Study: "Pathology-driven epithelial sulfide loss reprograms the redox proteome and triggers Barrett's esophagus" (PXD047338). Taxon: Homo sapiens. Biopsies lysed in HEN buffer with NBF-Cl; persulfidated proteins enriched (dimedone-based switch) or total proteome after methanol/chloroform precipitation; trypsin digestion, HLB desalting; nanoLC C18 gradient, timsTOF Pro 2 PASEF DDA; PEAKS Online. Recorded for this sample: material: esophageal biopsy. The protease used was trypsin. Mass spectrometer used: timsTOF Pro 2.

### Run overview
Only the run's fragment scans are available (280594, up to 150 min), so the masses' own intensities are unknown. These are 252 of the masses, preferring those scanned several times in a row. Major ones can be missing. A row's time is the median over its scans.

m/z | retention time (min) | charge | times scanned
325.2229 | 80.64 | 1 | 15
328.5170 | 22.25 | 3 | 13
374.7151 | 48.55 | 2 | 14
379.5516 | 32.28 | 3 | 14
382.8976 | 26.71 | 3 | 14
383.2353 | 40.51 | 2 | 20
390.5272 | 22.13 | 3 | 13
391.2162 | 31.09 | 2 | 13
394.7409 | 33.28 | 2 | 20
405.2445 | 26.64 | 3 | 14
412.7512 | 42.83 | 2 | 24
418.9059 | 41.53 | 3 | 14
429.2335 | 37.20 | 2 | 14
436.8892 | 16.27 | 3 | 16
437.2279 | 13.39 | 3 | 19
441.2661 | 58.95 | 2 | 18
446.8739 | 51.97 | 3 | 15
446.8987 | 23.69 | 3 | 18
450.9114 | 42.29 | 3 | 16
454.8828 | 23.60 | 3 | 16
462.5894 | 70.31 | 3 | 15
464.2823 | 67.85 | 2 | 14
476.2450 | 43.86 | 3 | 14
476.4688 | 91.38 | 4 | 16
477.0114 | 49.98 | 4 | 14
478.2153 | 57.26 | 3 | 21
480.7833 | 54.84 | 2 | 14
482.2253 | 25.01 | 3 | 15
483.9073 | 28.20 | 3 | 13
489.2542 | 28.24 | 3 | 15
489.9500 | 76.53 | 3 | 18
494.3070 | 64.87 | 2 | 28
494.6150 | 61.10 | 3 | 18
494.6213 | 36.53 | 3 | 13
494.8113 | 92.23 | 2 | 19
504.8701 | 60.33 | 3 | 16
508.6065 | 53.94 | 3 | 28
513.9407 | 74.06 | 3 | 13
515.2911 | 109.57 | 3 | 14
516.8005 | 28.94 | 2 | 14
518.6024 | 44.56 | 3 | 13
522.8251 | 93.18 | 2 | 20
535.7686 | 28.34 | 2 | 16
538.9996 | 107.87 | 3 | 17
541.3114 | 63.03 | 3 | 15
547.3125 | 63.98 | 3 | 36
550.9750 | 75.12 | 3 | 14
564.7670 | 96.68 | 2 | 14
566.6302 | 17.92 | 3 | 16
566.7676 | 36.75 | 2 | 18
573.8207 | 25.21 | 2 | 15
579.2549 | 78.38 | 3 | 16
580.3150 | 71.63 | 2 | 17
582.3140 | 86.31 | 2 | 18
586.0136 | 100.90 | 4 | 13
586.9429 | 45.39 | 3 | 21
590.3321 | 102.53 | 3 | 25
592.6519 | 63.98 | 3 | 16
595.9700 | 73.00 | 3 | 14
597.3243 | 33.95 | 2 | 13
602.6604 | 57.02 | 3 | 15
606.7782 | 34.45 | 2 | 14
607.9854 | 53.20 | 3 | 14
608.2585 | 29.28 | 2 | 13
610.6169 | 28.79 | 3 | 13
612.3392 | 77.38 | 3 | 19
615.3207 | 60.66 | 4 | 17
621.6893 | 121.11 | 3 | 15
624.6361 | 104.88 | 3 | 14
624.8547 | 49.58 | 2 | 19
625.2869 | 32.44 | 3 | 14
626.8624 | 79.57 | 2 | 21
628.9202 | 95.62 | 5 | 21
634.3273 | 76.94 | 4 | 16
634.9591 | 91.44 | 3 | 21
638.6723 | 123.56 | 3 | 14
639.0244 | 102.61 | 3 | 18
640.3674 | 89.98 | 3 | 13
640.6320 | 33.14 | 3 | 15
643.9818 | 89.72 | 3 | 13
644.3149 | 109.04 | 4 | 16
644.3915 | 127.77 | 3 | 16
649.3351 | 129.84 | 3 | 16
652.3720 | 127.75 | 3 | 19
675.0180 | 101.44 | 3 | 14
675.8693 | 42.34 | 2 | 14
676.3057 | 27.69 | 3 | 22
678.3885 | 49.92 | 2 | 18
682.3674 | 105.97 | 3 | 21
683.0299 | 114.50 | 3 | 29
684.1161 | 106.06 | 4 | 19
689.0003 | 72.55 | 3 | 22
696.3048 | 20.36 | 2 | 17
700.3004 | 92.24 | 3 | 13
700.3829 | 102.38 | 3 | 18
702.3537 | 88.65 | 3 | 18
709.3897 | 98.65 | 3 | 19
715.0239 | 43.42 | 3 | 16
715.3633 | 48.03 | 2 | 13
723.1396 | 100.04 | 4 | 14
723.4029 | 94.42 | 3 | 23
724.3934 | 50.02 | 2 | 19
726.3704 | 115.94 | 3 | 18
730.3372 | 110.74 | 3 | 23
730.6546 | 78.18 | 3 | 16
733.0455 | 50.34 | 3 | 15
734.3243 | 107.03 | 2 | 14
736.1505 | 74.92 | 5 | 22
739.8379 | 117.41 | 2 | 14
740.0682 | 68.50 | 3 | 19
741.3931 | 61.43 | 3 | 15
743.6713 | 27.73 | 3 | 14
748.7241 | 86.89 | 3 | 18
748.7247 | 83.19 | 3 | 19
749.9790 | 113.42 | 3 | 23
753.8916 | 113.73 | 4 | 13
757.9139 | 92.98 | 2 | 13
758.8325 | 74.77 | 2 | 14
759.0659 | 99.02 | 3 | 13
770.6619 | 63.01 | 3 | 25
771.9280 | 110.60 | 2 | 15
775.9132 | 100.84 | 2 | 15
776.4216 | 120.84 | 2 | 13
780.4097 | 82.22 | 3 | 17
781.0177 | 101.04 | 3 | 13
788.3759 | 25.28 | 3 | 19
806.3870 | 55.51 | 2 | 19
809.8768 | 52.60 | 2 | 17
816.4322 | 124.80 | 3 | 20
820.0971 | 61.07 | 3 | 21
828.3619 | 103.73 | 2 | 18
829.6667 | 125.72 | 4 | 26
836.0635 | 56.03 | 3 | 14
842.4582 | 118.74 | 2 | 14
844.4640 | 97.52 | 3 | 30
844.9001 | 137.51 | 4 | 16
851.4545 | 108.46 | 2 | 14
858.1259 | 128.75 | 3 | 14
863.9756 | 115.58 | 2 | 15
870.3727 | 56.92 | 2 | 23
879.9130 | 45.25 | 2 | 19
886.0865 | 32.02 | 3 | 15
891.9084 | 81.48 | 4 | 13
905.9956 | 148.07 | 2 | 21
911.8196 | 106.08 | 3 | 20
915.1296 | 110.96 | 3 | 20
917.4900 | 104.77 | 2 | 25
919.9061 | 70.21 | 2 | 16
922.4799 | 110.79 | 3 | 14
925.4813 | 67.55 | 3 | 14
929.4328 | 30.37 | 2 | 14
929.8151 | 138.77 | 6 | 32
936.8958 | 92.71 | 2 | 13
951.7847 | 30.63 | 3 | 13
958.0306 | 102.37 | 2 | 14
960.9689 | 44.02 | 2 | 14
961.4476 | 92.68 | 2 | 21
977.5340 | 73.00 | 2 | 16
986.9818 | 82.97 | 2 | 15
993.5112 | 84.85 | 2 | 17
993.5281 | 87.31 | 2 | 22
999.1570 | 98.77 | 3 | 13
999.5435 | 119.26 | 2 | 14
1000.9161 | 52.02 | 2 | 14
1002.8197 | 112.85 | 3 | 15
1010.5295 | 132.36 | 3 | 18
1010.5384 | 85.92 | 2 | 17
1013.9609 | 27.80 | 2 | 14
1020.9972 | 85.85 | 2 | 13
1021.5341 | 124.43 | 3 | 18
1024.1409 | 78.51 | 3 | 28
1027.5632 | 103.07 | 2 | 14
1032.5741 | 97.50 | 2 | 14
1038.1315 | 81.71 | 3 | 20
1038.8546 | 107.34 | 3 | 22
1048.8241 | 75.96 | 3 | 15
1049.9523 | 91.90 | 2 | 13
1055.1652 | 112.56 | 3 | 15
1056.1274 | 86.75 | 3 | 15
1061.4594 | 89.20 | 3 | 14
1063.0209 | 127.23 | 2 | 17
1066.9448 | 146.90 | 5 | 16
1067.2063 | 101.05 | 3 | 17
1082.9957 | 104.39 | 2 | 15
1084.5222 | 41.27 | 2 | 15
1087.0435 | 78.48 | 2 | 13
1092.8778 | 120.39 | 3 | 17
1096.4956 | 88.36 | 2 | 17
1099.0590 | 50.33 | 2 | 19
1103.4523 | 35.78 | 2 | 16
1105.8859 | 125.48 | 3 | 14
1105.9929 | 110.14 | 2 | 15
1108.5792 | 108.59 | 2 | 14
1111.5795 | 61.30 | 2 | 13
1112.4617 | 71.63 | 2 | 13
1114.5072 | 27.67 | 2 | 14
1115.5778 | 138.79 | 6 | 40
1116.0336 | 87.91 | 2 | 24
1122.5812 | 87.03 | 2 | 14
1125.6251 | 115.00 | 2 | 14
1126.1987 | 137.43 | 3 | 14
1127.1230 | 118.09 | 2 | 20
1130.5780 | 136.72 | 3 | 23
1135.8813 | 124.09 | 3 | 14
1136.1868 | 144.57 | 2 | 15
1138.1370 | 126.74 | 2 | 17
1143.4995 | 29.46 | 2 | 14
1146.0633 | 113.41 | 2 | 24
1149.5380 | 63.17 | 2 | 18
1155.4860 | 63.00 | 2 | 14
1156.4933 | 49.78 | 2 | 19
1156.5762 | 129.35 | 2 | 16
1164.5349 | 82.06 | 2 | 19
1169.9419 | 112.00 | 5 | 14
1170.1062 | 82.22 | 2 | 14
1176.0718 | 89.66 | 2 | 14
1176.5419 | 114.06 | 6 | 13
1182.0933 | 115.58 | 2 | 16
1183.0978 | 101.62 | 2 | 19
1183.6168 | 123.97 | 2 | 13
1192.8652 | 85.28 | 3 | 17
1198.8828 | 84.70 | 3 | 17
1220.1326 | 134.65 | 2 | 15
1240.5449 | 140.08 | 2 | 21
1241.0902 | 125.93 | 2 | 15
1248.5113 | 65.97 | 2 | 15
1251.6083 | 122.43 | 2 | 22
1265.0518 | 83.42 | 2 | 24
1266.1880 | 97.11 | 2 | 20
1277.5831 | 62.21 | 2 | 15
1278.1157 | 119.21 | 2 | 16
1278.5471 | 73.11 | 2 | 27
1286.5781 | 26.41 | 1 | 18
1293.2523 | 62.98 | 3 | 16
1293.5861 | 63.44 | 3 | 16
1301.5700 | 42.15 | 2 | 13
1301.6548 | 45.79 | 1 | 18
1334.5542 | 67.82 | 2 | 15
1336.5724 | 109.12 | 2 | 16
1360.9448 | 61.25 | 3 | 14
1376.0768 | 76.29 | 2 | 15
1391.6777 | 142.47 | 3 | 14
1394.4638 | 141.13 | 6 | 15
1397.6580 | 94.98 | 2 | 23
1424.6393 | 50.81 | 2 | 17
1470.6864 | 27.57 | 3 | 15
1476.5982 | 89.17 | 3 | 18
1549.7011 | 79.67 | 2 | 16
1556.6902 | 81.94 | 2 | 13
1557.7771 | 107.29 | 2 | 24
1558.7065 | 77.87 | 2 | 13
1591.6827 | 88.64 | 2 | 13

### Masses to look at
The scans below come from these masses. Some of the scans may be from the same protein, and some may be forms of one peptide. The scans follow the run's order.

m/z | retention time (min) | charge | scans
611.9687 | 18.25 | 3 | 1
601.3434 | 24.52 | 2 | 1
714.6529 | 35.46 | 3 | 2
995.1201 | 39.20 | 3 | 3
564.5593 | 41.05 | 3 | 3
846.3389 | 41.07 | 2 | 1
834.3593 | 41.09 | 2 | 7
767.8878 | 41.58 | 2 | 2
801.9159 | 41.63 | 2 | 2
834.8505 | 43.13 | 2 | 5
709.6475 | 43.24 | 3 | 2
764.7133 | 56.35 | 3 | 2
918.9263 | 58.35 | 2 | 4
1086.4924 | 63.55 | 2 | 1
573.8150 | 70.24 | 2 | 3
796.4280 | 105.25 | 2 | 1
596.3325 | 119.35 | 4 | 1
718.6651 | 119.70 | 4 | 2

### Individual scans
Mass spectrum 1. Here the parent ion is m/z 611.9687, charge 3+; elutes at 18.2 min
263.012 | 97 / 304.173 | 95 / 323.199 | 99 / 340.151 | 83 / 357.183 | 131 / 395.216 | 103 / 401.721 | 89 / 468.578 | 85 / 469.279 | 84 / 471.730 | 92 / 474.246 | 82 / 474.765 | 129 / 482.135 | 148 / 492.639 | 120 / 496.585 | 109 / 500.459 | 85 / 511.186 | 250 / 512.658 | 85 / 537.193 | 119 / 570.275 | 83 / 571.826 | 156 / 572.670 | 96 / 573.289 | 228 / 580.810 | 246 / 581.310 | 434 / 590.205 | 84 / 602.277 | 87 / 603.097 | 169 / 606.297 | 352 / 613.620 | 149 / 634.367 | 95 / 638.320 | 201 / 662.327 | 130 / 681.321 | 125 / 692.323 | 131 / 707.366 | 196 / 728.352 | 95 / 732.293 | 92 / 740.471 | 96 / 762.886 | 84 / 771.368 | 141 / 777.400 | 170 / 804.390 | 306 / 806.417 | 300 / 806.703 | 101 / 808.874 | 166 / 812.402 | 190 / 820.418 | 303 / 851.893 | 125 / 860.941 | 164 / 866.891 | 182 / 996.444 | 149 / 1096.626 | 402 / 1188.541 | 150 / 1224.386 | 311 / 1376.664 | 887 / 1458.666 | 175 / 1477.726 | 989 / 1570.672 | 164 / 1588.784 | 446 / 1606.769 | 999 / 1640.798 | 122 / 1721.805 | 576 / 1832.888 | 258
Peaks accounted for: y7 2+ = 474.765, y9 2+ = 580.810, y10 2+ = 638.320, y11 = 1376.664, y12 = 1477.726, y13 = 1606.769, b3 = 357.183, y6-H2O 2+ = 401.721, y13-H2O = 1588.784, y14-H2O 2+ = 851.893, b3-NH3 = 340.151, b9-H2O = 996.444, precursor-NH3 3+ = 606.297, internal PDKK = 469.279
Rank 1: LNETTDPDKKQM[Oxidation]LER (prob. 90%)
Source protein: Cysteine--tRNA ligase, cytoplasmic (CARS1, P49589)

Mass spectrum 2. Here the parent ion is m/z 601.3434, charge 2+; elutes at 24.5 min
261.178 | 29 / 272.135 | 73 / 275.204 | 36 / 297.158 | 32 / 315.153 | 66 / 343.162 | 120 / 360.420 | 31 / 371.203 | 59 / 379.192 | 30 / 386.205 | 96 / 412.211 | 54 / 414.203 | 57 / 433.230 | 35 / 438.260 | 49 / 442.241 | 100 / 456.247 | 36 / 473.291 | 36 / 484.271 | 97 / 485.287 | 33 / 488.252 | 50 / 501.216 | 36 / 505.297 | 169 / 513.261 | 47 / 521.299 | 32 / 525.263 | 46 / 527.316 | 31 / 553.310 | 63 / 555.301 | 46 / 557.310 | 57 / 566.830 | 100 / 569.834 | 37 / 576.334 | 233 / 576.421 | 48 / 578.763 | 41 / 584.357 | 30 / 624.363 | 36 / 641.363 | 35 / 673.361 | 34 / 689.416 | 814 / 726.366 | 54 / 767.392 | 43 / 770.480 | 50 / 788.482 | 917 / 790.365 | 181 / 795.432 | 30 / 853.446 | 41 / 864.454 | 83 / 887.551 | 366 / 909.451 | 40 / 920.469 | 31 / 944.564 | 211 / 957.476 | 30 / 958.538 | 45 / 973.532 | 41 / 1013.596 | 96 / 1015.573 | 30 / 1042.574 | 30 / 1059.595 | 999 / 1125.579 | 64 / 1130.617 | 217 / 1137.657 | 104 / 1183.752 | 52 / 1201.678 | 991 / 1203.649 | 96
Peaks accounted for: y2 = 275.204, y4 = 505.297, y5 = 576.334, y6 = 689.416, y7 = 788.482, y8 = 887.551, y9 = 944.564, y10 = 1059.595, y11 = 1130.617, b5 = 414.203, b6 = 513.261, y7-H2O = 770.480, y10-NH3 = 1042.574, y10-H2O 2+ = 521.299, y11-NH3 2+ = 557.310, b10-H2O = 909.451, precursor = 1201.678, internal AN[Deamidated]GV = 343.162
Rank 1: AAN[Deamidated]GVVLATEKK (prob. 99%)
Source protein: Proteasome subunit alpha type-2 (PSMA2, P25787)

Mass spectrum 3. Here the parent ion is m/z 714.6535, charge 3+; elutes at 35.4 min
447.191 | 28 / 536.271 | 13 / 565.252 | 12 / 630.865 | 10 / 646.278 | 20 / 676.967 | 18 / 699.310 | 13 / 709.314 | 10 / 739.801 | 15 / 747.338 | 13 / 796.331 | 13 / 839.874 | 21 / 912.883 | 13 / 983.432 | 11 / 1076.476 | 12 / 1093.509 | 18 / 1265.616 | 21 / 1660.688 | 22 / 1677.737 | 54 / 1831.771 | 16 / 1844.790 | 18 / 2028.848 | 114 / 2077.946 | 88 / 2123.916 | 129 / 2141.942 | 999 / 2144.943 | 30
Peaks accounted for: y4 = 536.271, y9 = 1093.509, y11 = 1265.616, y13 2+ = 747.338, y17 = 2028.848, b4 = 447.191, b13 2+ = 739.801, y9-NH3 = 1076.476, y14-H2O = 1677.737, y14-NH3 2+ = 839.874, y15-H2O 2+ = 912.883, b6-CH4SO = 699.310, precursor = 2141.942
Rank 1: LGEM[Oxidation]W[Oxidation]NNTAADDKQPYEK (prob. 40%) or another sequence or form (prob. 60%)
Source protein: High mobility group protein B1 (HMGB1, P09429), if the peptide is right

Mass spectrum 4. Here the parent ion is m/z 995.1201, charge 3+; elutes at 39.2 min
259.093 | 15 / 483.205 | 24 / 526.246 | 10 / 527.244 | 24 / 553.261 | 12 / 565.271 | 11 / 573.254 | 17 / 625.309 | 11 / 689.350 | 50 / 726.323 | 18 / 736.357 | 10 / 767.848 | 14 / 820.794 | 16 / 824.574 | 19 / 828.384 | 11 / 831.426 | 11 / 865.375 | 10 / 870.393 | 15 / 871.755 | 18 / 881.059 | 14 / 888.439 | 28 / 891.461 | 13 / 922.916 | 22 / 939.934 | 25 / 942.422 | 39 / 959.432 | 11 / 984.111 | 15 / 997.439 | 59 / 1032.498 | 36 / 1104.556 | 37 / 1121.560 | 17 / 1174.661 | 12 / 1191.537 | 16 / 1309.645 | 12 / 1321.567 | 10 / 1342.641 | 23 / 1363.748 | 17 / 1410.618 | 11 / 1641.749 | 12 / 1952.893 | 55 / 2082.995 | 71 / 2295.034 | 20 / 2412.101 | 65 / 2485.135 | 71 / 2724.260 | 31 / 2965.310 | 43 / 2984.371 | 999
Peaks accounted for: y7 = 689.350, y9 = 831.426, y10 = 888.439, y12 = 1032.498, y16 = 1342.641, y17 2+ = 736.357, y23 = 2082.995, b2 = 259.093, b16 = 1641.749, b25 = 2295.034, b26 2+ = 1191.537, b4-NH3 = 483.205, b5-H2O = 553.261, b31-NH3 2+ = 1410.618
Rank 1: EELQAN[Deamidated]GSAPAADKEEPAAAGSGAASPSAAEK (prob. 85%) or another sequence or form (prob. 15%)
Source protein: Myristoylated alanine-rich C-kinase substrate (MARCKS, P29966)

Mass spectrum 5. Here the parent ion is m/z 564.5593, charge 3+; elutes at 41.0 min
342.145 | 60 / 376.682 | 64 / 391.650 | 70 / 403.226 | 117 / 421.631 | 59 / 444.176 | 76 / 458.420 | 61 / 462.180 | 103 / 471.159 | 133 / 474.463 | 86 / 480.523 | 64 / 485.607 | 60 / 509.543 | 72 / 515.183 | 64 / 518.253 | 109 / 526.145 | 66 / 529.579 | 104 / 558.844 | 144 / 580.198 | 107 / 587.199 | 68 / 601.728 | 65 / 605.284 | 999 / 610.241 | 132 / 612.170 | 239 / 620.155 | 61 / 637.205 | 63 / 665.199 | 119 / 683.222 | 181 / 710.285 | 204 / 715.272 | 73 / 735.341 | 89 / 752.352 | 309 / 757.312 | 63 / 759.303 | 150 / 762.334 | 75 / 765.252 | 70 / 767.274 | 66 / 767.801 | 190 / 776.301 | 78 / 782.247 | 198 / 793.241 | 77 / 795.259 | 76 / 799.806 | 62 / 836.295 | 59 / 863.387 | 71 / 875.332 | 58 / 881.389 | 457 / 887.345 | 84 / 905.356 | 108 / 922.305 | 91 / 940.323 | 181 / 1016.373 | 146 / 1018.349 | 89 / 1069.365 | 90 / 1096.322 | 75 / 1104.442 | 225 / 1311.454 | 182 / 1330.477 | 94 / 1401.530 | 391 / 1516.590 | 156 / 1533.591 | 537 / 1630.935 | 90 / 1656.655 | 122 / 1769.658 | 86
Peaks accounted for: y3 = 403.226, y4 = 518.253, y5 = 605.284, y6 = 752.352, y6 2+ = 376.682, y7 = 905.356, y9 = 1104.442, y10 2+ = 610.241, y12 2+ = 710.285, y13 = 1533.591, b9 = 940.323, y7-H2O = 887.345, y7-H2O 2+ = 444.176, y8-NH3 = 1016.373, y10-NH3 2+ = 601.728, y12-H2O = 1401.530, y13-NH3 = 1516.590, b9-H2O = 922.305, b10-H2O = 1069.365
Rank 1: SANAEDAQEFSDVER plus an aluminium ion in place of three protons (+23.958 Da), site not determined (prob. 90%)
Source protein: Protein S100-A14 (S100A14, Q9HCY8)

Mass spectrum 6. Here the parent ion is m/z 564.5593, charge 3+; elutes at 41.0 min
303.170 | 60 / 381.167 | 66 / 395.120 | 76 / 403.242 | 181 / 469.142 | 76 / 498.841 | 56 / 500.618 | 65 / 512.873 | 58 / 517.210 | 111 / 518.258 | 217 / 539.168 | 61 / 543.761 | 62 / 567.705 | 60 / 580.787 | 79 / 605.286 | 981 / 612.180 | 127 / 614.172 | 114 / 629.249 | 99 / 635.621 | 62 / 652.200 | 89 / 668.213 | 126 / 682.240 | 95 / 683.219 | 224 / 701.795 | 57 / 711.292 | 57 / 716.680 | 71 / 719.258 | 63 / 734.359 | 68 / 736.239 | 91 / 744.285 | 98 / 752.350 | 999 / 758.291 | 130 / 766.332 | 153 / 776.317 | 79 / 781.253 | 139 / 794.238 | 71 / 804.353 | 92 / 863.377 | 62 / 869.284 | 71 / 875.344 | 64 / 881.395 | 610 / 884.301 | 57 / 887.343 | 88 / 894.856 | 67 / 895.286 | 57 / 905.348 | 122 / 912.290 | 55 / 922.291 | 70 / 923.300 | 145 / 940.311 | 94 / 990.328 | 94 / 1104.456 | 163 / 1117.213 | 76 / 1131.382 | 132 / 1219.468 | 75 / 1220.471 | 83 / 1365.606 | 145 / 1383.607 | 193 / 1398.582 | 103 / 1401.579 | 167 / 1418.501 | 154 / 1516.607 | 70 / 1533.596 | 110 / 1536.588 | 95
The same precursor as scan 5 and at about the same time. A modification may sit on another residue here, which would move the fragments between the two sites. Recurring here: scan 5's b9, y4, y5, y6 and y13.
Peaks accounted for: y4 = 518.258, y5 = 605.286, y6 = 752.350, y7 = 881.395, y10 = 1219.468, y13 = 1533.596, b6 = 612.180, b7 = 683.219, b9 = 940.311, y7-H2O = 863.377, y13-H2O 2+ = 758.291, b8-NH3 = 794.238, b9-NH3 = 923.300, y10 isotope = 1220.471
Rank 1: SANAEDAQEFSDVER plus an aluminium ion in place of three protons (+23.958 Da), site not determined (prob. 90%)
Source protein: Protein S100-A14 (S100A14, Q9HCY8)

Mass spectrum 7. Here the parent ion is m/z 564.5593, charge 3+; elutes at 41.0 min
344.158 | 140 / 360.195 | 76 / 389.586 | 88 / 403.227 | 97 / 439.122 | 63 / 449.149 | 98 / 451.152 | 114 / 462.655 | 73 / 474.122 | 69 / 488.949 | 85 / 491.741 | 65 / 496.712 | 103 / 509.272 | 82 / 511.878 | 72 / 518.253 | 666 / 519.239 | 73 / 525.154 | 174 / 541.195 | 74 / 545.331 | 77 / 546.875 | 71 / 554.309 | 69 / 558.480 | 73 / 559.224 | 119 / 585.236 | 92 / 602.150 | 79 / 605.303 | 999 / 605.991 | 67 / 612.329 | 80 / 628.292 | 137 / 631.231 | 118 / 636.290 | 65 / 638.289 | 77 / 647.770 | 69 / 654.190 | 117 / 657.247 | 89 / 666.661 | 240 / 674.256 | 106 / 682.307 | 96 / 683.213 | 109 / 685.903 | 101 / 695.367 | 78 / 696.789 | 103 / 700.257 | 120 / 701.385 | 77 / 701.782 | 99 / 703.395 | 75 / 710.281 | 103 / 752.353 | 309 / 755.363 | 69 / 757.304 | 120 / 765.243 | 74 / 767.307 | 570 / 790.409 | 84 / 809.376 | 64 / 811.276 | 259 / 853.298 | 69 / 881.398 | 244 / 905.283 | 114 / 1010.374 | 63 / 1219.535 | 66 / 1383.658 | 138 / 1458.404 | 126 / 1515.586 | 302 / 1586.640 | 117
The same precursor as scan 5 and at about the same time. A modification may sit on another residue here, which would move the fragments between the two sites. Recurring here: that scan's y3, y4, y6 and y12 2+.
Peaks accounted for: y3 = 403.227, y4 = 518.253, y6 = 752.353, y7 = 881.398, y12 2+ = 710.281, y13 2+ = 767.307, b4 = 344.158, b7 = 683.213, b8 = 811.276, y8-NH3 2+ = 496.712, y13-H2O = 1515.586, y14-H2O = 1586.640
Rank 1: SANAEDAQEFSDVER + an aluminium ion in place of three protons (+23.958 Da) (site open) (prob. 90%)
Source protein: Protein S100-A14 (S100A14, Q9HCY8)

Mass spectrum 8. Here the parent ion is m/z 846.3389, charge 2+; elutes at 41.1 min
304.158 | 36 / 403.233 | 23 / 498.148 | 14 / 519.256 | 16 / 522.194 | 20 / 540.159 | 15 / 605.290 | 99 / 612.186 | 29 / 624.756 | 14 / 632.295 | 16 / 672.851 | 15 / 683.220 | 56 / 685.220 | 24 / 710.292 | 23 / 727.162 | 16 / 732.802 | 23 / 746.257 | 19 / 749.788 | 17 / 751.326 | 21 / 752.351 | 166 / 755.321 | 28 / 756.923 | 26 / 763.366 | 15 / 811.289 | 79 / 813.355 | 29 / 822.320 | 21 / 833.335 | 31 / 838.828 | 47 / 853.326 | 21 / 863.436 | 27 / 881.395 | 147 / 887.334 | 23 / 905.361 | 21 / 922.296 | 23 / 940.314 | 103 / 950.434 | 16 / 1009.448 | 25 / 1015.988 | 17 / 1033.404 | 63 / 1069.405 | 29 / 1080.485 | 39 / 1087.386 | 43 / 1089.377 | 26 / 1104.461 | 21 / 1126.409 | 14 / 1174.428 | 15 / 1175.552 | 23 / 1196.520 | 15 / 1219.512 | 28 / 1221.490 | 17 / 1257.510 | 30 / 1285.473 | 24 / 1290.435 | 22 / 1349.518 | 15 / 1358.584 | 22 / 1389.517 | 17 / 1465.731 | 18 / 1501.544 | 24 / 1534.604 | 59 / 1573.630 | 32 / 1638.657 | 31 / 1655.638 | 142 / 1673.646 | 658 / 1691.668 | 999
Same neutral mass as scan 5, in a different charge state and at about the same time. A modification may sit on another residue here, which would move the fragments between the two sites. The peaks in common include scan 5's b9, y3, y5, y6 and y12 2+.
Peaks accounted for: y2 = 304.158, y3 = 403.233, y5 = 605.290, y6 = 752.351, y7 = 881.395, y8 = 1009.448, y9 = 1080.485, y12 2+ = 710.292, b6 = 612.186, b7 = 683.220, b8 = 811.289, b9 = 940.314, b10 = 1087.386, b11 = 1174.428, b9-H2O = 922.296, precursor = 1691.668
Rank 1: SANAEDAQEFSDVER with an aluminium ion in place of three protons (+23.958 Da) (unlocalised) (prob. 90%)
Source protein: Protein S100-A14 (S100A14, Q9HCY8)

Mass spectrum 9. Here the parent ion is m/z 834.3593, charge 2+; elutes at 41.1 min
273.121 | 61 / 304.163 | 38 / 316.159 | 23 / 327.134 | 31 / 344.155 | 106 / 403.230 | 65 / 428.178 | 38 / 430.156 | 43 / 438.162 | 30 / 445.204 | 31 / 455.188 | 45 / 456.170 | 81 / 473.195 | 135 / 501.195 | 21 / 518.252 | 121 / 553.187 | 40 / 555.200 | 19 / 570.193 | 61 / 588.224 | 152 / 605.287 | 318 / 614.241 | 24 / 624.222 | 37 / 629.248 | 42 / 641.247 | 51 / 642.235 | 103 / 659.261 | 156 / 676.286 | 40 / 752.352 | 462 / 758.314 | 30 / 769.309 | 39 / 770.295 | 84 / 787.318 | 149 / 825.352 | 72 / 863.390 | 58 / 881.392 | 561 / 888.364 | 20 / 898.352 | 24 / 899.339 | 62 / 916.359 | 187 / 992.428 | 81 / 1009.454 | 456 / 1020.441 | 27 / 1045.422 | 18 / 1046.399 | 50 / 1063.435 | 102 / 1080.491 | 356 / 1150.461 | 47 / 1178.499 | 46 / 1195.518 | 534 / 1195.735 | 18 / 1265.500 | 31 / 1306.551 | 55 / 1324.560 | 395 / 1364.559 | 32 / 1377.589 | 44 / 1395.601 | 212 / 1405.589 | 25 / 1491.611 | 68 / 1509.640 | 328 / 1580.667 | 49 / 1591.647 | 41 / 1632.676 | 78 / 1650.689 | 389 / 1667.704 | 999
Against scan 5, this peptide measures about 23.95 Da lighter. The peaks in common include scan 5's y3, y4, y5 and y6. Moved by the same mass: that scan's b9 to 916.359, y7 to 881.392, y9 to 1080.491, y13 to 1509.640.
Peaks accounted for: y2 = 304.163, y3 = 403.230, y4 = 518.252, y5 = 605.287, y6 = 752.352, y7 = 881.392, y8 = 1009.454, y9 = 1080.491, y10 = 1195.518, y11 = 1324.560, y12 = 1395.601, y13 = 1509.640, y14 = 1580.667, b3 = 273.121, b4 = 344.155, b5 = 473.195, b6 = 588.224, b7 = 659.261, b8 = 787.318, b9 = 916.359, b10 = 1063.435, b11 = 1150.461, b12 = 1265.500, b13 = 1364.559, y7-H2O = 863.390, y8-NH3 = 992.428, y10-NH3 = 1178.499, y11-H2O = 1306.551, y12-H2O = 1377.589, y13-H2O = 1491.611, b4-NH3 = 327.134, b5-H2O = 455.188, b5-NH3 = 456.170, b7-H2O = 641.247, b7-NH3 = 642.235, b8-H2O = 769.309, b8-NH3 = 770.295, b9-H2O = 898.352, b9-NH3 = 899.339, b10-H2O = 1045.422, b10-NH3 = 1046.399, a4 = 316.159, a5 = 445.204, a9 = 888.364, precursor-H2O 2+ = 825.352, precursor = 1667.704, internal NAED = 430.156
Rank 1: SANAEDAQEFSDVER (prob. 99%)
Source protein: Protein S100-A14 (S100A14, Q9HCY8)

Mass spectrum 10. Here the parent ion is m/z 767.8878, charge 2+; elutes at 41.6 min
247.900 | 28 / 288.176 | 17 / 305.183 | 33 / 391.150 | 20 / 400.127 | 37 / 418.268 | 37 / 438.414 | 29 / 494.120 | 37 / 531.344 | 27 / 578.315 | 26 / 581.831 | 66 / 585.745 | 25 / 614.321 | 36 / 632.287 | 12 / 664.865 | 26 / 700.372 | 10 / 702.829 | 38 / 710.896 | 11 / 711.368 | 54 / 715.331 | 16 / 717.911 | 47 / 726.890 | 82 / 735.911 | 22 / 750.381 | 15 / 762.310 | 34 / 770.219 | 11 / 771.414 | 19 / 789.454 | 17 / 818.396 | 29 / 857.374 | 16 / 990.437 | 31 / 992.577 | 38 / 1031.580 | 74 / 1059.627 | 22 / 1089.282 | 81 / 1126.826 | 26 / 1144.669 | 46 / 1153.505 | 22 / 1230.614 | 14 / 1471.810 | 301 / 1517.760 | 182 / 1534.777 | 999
Peaks accounted for: y3 = 305.183, y4 = 418.268, y5 = 531.344, y9 = 1031.580, y10 = 1144.669, b10 = 1230.614, b7-H2O = 857.374, precursor = 1534.777
Rank 1: NM[Oxidation]EINKEELLGTK (prob. 90%)
Source protein: Small ribosomal subunit protein mS35 (MRPS35, P82673)

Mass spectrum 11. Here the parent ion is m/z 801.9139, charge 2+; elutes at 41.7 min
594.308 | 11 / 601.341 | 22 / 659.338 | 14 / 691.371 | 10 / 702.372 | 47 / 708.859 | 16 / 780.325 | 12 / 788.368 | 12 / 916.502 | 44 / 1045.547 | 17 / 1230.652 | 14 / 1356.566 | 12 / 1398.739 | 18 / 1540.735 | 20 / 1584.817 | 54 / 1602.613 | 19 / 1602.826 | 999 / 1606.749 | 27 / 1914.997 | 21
Peaks accounted for: y5 = 601.341, y6 = 702.372, y8 = 916.502, y9 = 1045.547, y11 = 1230.652, y13 2+ = 708.859, b8 = 788.368, y13-H2O = 1398.739, precursor = 1602.826
Rank 1: SVEGGKETLTPSELR (prob. 90%)
Source protein: Protein S100-A14 (S100A14, Q9HCY8)

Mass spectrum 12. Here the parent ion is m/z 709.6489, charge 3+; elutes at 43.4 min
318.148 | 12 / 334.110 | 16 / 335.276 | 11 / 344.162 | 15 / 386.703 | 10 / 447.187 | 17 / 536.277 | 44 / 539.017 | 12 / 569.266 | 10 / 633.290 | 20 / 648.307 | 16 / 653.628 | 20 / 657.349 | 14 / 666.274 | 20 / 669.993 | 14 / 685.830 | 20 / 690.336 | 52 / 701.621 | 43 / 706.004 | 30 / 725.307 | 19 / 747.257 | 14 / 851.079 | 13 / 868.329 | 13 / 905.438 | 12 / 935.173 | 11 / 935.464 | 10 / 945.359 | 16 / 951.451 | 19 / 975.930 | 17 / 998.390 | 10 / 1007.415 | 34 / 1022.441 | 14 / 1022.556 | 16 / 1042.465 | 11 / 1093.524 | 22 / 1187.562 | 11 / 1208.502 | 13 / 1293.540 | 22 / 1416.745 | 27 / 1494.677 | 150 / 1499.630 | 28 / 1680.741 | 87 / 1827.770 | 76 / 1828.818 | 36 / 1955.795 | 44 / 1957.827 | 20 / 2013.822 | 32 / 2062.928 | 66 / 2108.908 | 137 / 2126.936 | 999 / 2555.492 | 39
Peaks accounted for: y4 = 536.277, y9 = 1093.524, y11 2+ = 633.290, y12 2+ = 690.336, y13 = 1494.677, y14 = 1680.741, y15 = 1827.770, y17 = 2013.822, y17 2+ = 1007.415, b4 = 447.187, b5-CH4SO = 569.266, b8-H2O = 945.359
Rank 1: LGEM[Oxidation]WN[Deamidated]NTAADDKQPYEK (prob. 40%) or LGEM[Oxidation]WNN[Deamidated]TAADDKQPYEK (prob. 35%) or another sequence or form (prob. 25%)
The fragments leave the site open.
Source protein: High mobility group protein B1 (HMGB1, P09429), if the peptide is right

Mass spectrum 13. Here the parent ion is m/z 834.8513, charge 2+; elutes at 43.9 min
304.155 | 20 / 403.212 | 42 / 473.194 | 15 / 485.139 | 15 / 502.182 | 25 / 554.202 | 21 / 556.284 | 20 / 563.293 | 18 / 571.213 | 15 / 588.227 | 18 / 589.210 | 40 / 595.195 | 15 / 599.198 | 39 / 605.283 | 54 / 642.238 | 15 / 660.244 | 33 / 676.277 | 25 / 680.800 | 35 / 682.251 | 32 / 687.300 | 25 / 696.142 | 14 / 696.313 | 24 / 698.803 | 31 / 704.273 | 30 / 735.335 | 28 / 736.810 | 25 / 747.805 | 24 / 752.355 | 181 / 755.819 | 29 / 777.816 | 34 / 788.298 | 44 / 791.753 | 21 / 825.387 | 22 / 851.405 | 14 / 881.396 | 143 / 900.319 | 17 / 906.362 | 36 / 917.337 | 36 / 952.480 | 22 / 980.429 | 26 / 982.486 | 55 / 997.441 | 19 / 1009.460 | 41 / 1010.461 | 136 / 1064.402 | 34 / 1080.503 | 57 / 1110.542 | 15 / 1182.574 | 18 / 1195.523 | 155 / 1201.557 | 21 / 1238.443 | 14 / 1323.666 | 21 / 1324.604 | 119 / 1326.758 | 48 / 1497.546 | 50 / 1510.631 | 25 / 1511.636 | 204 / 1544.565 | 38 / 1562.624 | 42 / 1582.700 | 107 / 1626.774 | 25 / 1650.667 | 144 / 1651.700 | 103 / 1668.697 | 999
Against scan 9, the neutral mass is about 0.98 Da heavier. Shared peaks include scan 9's y5, y6, y7, y8, y9 and y10. Shifted by that mass: scan 9's b6 to 589.210, b7 to 660.244, b8 to 788.298, b9 to 917.337, b10 to 1064.402.
Peaks accounted for: y5 = 605.283, y6 = 752.355, y7 = 881.396, y8 = 1009.460, y9 = 1080.503, y10 = 1195.523, y13 = 1510.631, y13 2+ = 755.819, b6 = 589.210, b7 = 660.244, b8 = 788.298, b9 = 917.337, b10 = 1064.402, y6-NH3 = 735.335, b7-H2O = 642.238, b9-NH3 = 900.319, precursor = 1668.697
Rank 1: SAN[Deamidated]AEDAQEFSDVER (prob. 95%)
Source protein: Protein S100-A14 (S100A14, Q9HCY8)

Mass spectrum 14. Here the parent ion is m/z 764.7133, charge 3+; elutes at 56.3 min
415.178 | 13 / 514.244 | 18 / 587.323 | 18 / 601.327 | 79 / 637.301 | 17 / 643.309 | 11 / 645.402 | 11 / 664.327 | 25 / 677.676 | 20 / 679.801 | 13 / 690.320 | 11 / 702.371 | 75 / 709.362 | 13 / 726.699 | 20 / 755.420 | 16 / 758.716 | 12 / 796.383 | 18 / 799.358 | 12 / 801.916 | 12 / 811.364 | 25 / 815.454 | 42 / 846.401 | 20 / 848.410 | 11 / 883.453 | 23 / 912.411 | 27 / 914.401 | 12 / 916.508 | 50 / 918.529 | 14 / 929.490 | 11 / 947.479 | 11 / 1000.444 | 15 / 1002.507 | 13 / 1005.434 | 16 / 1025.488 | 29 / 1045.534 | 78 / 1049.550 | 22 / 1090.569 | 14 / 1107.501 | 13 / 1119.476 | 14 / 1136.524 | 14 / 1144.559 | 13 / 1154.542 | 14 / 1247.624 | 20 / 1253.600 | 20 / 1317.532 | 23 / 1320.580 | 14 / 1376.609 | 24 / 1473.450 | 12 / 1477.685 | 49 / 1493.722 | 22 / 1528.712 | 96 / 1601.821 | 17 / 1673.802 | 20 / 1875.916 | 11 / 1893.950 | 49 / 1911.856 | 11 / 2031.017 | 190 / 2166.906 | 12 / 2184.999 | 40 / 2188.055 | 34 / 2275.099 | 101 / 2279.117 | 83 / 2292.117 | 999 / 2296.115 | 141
Relative to scan 11, the neutral mass is about 689.30 Da heavier. The peaks in common include scan 11's y5, y6, y8 and y9. Moved by the same mass: scan 11's b8 to 1477.685 (b13 here).
Peaks accounted for: y5 = 601.327, y6 = 702.371, y7 = 815.454, y8 = 916.508, y9 = 1045.534, y10 2+ = 587.323, y15 2+ = 801.916, y16 2+ = 883.453, y17 = 1893.950, y17 2+ = 947.479, y18 = 2031.017, y18 3+ = 677.676, y19 3+ = 726.699, b8 = 1005.434, b10 = 1119.476, b12 = 1376.609, b13 = 1477.685, b15 2+ = 846.401, b17 = 1875.916, b12-H2O 2+ = 679.801, b15-H2O = 1673.802, precursor-H2O 3+ = 758.716, precursor = 2292.117, internal TPSE = 415.178
Rank 1: NFHQYSVEGGKETLTPSELR (prob. 99%)
Source protein: Protein S100-A14 (S100A14, Q9HCY8)

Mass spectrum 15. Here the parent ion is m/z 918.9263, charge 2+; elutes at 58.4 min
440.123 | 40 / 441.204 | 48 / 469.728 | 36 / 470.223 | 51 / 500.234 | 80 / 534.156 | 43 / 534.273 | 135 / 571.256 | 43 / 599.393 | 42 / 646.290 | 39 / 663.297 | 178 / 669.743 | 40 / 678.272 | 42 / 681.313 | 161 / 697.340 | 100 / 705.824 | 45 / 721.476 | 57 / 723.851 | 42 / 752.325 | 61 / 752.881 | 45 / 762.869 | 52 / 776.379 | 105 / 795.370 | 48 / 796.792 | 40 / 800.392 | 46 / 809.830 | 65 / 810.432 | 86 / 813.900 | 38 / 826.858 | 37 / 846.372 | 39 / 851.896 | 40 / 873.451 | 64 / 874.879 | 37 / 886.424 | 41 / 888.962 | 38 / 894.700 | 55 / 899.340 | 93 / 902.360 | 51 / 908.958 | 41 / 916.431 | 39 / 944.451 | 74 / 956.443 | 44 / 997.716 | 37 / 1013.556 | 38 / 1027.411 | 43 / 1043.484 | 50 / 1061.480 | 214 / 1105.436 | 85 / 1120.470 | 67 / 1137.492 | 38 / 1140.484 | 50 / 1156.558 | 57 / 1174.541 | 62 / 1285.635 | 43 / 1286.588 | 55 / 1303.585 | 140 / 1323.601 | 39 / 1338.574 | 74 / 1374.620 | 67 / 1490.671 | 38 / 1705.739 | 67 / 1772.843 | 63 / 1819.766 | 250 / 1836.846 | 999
Peaks accounted for: y7 = 752.325, y8 = 899.340, y9 = 1027.411, y10 = 1140.484, y11 = 1303.585, b5 = 697.340, b6 = 810.432, b9 = 1156.558, y14-H2O = 1705.739, b8-H2O 2+ = 534.273
Rank 1: LYKEYLQM[Oxidation]AQN[Deamidated]GSFQ (prob. 80%) or LYKEYLQM[Oxidation]AQNGSFQ[Deamidated] (prob. 5%) or another sequence or form (prob. 15%)
The fragments leave the site open.
Source protein: Cysteine--tRNA ligase, cytoplasmic (CARS1, P49589)

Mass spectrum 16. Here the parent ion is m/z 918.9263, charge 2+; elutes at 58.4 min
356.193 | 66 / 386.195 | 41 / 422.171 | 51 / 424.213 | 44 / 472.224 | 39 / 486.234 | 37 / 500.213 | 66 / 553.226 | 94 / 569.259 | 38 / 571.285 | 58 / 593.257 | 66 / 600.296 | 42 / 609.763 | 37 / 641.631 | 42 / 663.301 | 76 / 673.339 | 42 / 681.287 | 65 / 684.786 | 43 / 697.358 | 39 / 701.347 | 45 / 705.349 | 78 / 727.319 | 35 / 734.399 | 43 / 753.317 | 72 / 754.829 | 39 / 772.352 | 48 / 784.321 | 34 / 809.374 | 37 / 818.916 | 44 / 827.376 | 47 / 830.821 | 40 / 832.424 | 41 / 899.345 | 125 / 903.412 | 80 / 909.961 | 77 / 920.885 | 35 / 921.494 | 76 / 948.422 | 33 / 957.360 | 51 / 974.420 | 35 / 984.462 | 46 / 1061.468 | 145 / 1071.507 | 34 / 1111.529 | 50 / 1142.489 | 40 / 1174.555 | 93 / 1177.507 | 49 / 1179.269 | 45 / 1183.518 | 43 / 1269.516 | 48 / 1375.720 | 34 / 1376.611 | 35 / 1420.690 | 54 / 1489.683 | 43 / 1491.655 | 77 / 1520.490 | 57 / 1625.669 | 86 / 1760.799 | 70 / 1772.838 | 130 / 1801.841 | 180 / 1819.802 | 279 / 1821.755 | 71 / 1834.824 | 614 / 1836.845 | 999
Peaks accounted for: y5 = 553.226, y6 = 681.287, y8 = 899.345, b5 = 697.358, b13 2+ = 772.352, precursor = 1836.845
Rank 1: LYKEYLQM[Oxidation]AQN[Deamidated]GSFQ (prob. 60%) or another sequence or form (prob. 40%)
Source protein: Cysteine--tRNA ligase, cytoplasmic (CARS1, P49589), if the peptide is right

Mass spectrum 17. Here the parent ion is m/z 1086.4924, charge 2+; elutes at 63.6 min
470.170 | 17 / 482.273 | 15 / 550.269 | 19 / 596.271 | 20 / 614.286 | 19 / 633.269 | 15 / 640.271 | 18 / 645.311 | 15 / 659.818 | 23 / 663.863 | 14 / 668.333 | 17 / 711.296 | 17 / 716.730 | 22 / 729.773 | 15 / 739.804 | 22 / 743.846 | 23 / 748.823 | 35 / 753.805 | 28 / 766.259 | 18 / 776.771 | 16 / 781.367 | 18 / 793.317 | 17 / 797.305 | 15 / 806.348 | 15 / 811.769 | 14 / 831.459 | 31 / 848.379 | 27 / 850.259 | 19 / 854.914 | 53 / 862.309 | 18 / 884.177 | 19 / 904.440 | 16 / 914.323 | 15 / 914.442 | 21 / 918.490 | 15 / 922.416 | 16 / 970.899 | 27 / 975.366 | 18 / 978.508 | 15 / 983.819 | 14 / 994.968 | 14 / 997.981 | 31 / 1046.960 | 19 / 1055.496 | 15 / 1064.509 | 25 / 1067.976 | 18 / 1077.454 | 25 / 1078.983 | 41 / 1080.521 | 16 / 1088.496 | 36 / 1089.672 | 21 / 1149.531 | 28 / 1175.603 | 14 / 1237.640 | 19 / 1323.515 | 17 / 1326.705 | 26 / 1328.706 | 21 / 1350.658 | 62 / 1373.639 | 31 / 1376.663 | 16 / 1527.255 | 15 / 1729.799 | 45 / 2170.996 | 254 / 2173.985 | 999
Peaks accounted for: y7 = 831.459, y8 = 918.490, y10 = 1175.603, b7 = 797.305, b12-H2O = 1323.515
Rank 1: QSSM[Oxidation]TVM[Oxidation]EAQESPLFNNVK (prob. 60%) or another sequence or form (prob. 40%)
Source protein: Vacuolar protein-sorting-associated protein 25 (VPS25, Q9BRG1), if the peptide is right

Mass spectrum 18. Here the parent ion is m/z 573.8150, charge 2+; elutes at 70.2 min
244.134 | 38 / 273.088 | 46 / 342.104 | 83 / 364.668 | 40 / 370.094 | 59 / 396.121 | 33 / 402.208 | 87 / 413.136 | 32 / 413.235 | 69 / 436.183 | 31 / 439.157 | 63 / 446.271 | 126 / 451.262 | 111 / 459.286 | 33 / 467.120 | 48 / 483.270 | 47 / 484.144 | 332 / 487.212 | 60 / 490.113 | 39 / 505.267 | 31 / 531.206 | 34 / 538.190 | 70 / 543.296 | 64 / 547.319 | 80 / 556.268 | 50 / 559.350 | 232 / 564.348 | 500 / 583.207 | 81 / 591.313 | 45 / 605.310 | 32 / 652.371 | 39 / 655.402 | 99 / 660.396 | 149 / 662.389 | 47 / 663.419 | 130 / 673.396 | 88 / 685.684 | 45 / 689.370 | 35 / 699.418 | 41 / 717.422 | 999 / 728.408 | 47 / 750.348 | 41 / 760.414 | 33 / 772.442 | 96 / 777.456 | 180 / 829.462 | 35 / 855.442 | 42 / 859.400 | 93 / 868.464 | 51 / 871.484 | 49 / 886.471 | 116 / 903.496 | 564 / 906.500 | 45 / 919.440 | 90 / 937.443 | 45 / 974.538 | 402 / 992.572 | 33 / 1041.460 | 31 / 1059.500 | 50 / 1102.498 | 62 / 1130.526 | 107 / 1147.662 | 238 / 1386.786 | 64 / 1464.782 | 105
Peaks accounted for: y4 = 446.271, y5 = 559.350, y6 = 660.396, y7 = 717.422, y8 = 903.496, y9 = 974.538, b3 = 244.134, y7-H2O = 699.418, y8-NH3 = 886.471
Rank 1: TAAWGTLGTLR (prob. 99%)
Source protein: Annexin A9 (ANXA9, O76027)

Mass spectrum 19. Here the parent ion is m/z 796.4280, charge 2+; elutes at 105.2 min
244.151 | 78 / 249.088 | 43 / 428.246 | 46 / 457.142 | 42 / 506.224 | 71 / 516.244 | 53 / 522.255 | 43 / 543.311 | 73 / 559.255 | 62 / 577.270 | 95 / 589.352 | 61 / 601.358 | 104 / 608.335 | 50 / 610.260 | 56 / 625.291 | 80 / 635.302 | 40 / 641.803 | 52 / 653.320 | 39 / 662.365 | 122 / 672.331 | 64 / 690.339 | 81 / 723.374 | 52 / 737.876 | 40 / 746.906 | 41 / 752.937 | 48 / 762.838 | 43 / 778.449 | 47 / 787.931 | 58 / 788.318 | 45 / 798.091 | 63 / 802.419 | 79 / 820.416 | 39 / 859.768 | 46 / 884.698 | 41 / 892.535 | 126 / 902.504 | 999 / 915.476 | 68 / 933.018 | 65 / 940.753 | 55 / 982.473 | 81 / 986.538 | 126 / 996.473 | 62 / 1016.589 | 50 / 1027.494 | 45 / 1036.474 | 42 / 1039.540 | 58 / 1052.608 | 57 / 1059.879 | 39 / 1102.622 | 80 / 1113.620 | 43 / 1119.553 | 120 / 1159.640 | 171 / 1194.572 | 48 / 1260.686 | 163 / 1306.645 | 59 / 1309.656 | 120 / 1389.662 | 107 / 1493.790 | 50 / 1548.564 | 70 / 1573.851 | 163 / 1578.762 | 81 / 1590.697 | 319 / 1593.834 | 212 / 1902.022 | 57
Peaks accounted for: y5 = 601.358, y8 = 902.504, y10 = 1102.622, y11 = 1159.640, y12 = 1260.686, b6 = 577.270, b7 = 690.339, b6-H2O = 559.255, b7-H2O = 672.331, internal PGFVD = 516.244
Rank 1: ALM[Oxidation]TGSLPGFVDVIR (prob. 90%)
Source protein: GPI ethanolamine phosphate transferase 2, catalytic subunit (PIGG, Q5H8A4)

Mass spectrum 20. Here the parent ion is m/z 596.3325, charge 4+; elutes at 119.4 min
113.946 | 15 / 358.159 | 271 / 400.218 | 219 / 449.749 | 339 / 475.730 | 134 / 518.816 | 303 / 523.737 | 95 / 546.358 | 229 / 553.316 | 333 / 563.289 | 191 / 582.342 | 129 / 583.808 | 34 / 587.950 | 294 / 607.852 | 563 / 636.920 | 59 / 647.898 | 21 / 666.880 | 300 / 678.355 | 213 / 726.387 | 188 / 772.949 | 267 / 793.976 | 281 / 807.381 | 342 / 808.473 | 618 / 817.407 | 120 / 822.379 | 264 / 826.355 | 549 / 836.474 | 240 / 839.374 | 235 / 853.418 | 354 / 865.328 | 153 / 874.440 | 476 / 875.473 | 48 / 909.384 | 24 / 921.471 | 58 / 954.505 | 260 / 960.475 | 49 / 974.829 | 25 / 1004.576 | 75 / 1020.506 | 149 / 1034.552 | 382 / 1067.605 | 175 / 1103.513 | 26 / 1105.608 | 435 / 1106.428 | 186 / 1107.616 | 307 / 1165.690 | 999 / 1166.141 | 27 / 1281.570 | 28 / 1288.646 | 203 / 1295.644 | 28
Peaks accounted for: y7 = 921.471, y8 = 1034.552, y9 = 1105.608, y9 2+ = 553.316, y11 2+ = 666.880, b7 = 808.473, b6-NH3 = 678.355
Rank 1: KRPNQALLENIALYLTHM[Oxidation]LK (prob. 90%)
Source protein: Cysteine--tRNA ligase, cytoplasmic (CARS1, P49589)

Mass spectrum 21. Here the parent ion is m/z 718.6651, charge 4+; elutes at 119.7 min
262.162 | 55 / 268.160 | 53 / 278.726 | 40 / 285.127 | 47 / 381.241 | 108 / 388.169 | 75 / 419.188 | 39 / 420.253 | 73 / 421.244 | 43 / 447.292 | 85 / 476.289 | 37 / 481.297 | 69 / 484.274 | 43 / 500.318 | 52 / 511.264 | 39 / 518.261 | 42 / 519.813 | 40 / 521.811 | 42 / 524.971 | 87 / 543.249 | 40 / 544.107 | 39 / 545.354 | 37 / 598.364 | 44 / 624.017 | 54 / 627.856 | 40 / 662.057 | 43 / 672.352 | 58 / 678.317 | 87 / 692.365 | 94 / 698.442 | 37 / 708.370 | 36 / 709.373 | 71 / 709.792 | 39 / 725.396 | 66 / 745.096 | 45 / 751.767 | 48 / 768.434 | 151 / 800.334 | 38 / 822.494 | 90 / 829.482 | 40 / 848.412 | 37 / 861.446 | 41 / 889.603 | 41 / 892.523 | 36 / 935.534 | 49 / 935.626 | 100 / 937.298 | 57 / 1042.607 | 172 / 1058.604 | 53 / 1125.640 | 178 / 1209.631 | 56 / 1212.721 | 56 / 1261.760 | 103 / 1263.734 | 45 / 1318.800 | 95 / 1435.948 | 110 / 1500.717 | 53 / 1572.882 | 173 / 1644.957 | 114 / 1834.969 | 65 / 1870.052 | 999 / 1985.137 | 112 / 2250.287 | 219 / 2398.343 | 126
Peaks accounted for: y7 = 768.434, y15 3+ = 524.971, y16 2+ = 822.494, y18 = 1870.052, y18 2+ = 935.534, y18 3+ = 624.017, y22 = 2250.287, y22 2+ = 1125.640
Rank 1: TLFIFPGLLPEAPSKPGLPKPQATVPR (prob. 60%) or another sequence or form (prob. 40%)
Source protein: Protein GPR108 (GPR108, Q9NPR9), if the peptide is right

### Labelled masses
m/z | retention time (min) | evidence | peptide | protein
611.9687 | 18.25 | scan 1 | LNETTDPDKKQM[Oxidation]LER | CARS1
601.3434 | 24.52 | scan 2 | AAN[Deamidated]GVVLATEKK | PSMA2
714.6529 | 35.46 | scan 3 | LGEM[Oxidation]W[Oxidation]NNTAADDKQPYEK (only a guess) | HMGB1, if the peptide is right
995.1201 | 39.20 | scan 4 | EELQAN[Deamidated]GSAPAADKEEPAAAGSGAASPSAAEK | MARCKS
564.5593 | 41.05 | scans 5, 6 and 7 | SANAEDAQEFSDVER and an aluminium ion in place of three protons (+23.958 Da), position not fixed by the fragments | S100A14
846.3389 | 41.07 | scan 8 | SANAEDAQEFSDVER plus an aluminium ion in place of three protons (+23.958 Da), site not determined | S100A14
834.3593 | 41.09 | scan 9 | SANAEDAQEFSDVER | S100A14
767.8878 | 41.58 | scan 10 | NM[Oxidation]EINKEELLGTK | MRPS35
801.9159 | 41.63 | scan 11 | SVEGGKETLTPSELR | S100A14
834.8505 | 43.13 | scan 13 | SAN[Deamidated]AEDAQEFSDVER | S100A14
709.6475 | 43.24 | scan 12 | LGEM[Oxidation]WN[Deamidated]NTAADDKQPYEK (only a guess) | HMGB1, if the peptide is right
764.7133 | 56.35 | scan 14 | NFHQYSVEGGKETLTPSELR | S100A14
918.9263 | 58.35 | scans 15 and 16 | LYKEYLQM[Oxidation]AQN[Deamidated]GSFQ (site uncertain) | CARS1
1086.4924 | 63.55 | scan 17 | QSSM[Oxidation]TVM[Oxidation]EAQESPLFNNVK (uncertain) | VPS25, if the peptide is right
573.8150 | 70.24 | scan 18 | TAAWGTLGTLR | ANXA9
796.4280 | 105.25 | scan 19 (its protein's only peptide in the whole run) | ALM[Oxidation]TGSLPGFVDVIR | PIGG (rests on one peptide)
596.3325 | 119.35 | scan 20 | KRPNQALLENIALYLTHM[Oxidation]LK | CARS1
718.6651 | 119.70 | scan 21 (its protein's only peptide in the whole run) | TLFIFPGLLPEAPSKPGLPKPQATVPR (uncertain) | GPR108, if the peptide is right (rests on one peptide)

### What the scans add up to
- Scans 1, 15 and 20: 3 peptides of Cysteine--tRNA ligase, cytoplasmic (CARS1, P49589). These scans cover residues 140-154, 537-556 and 734-748 of its 748 residues. Scan 16 may belong here too.
- Scans 5, 6, 7, 8, 9, 11, 13 and 14: 3 peptides of Protein S100-A14 (S100A14, Q9HCY8). These scans cover residues 6-20 and 28-47 of its 104 residues.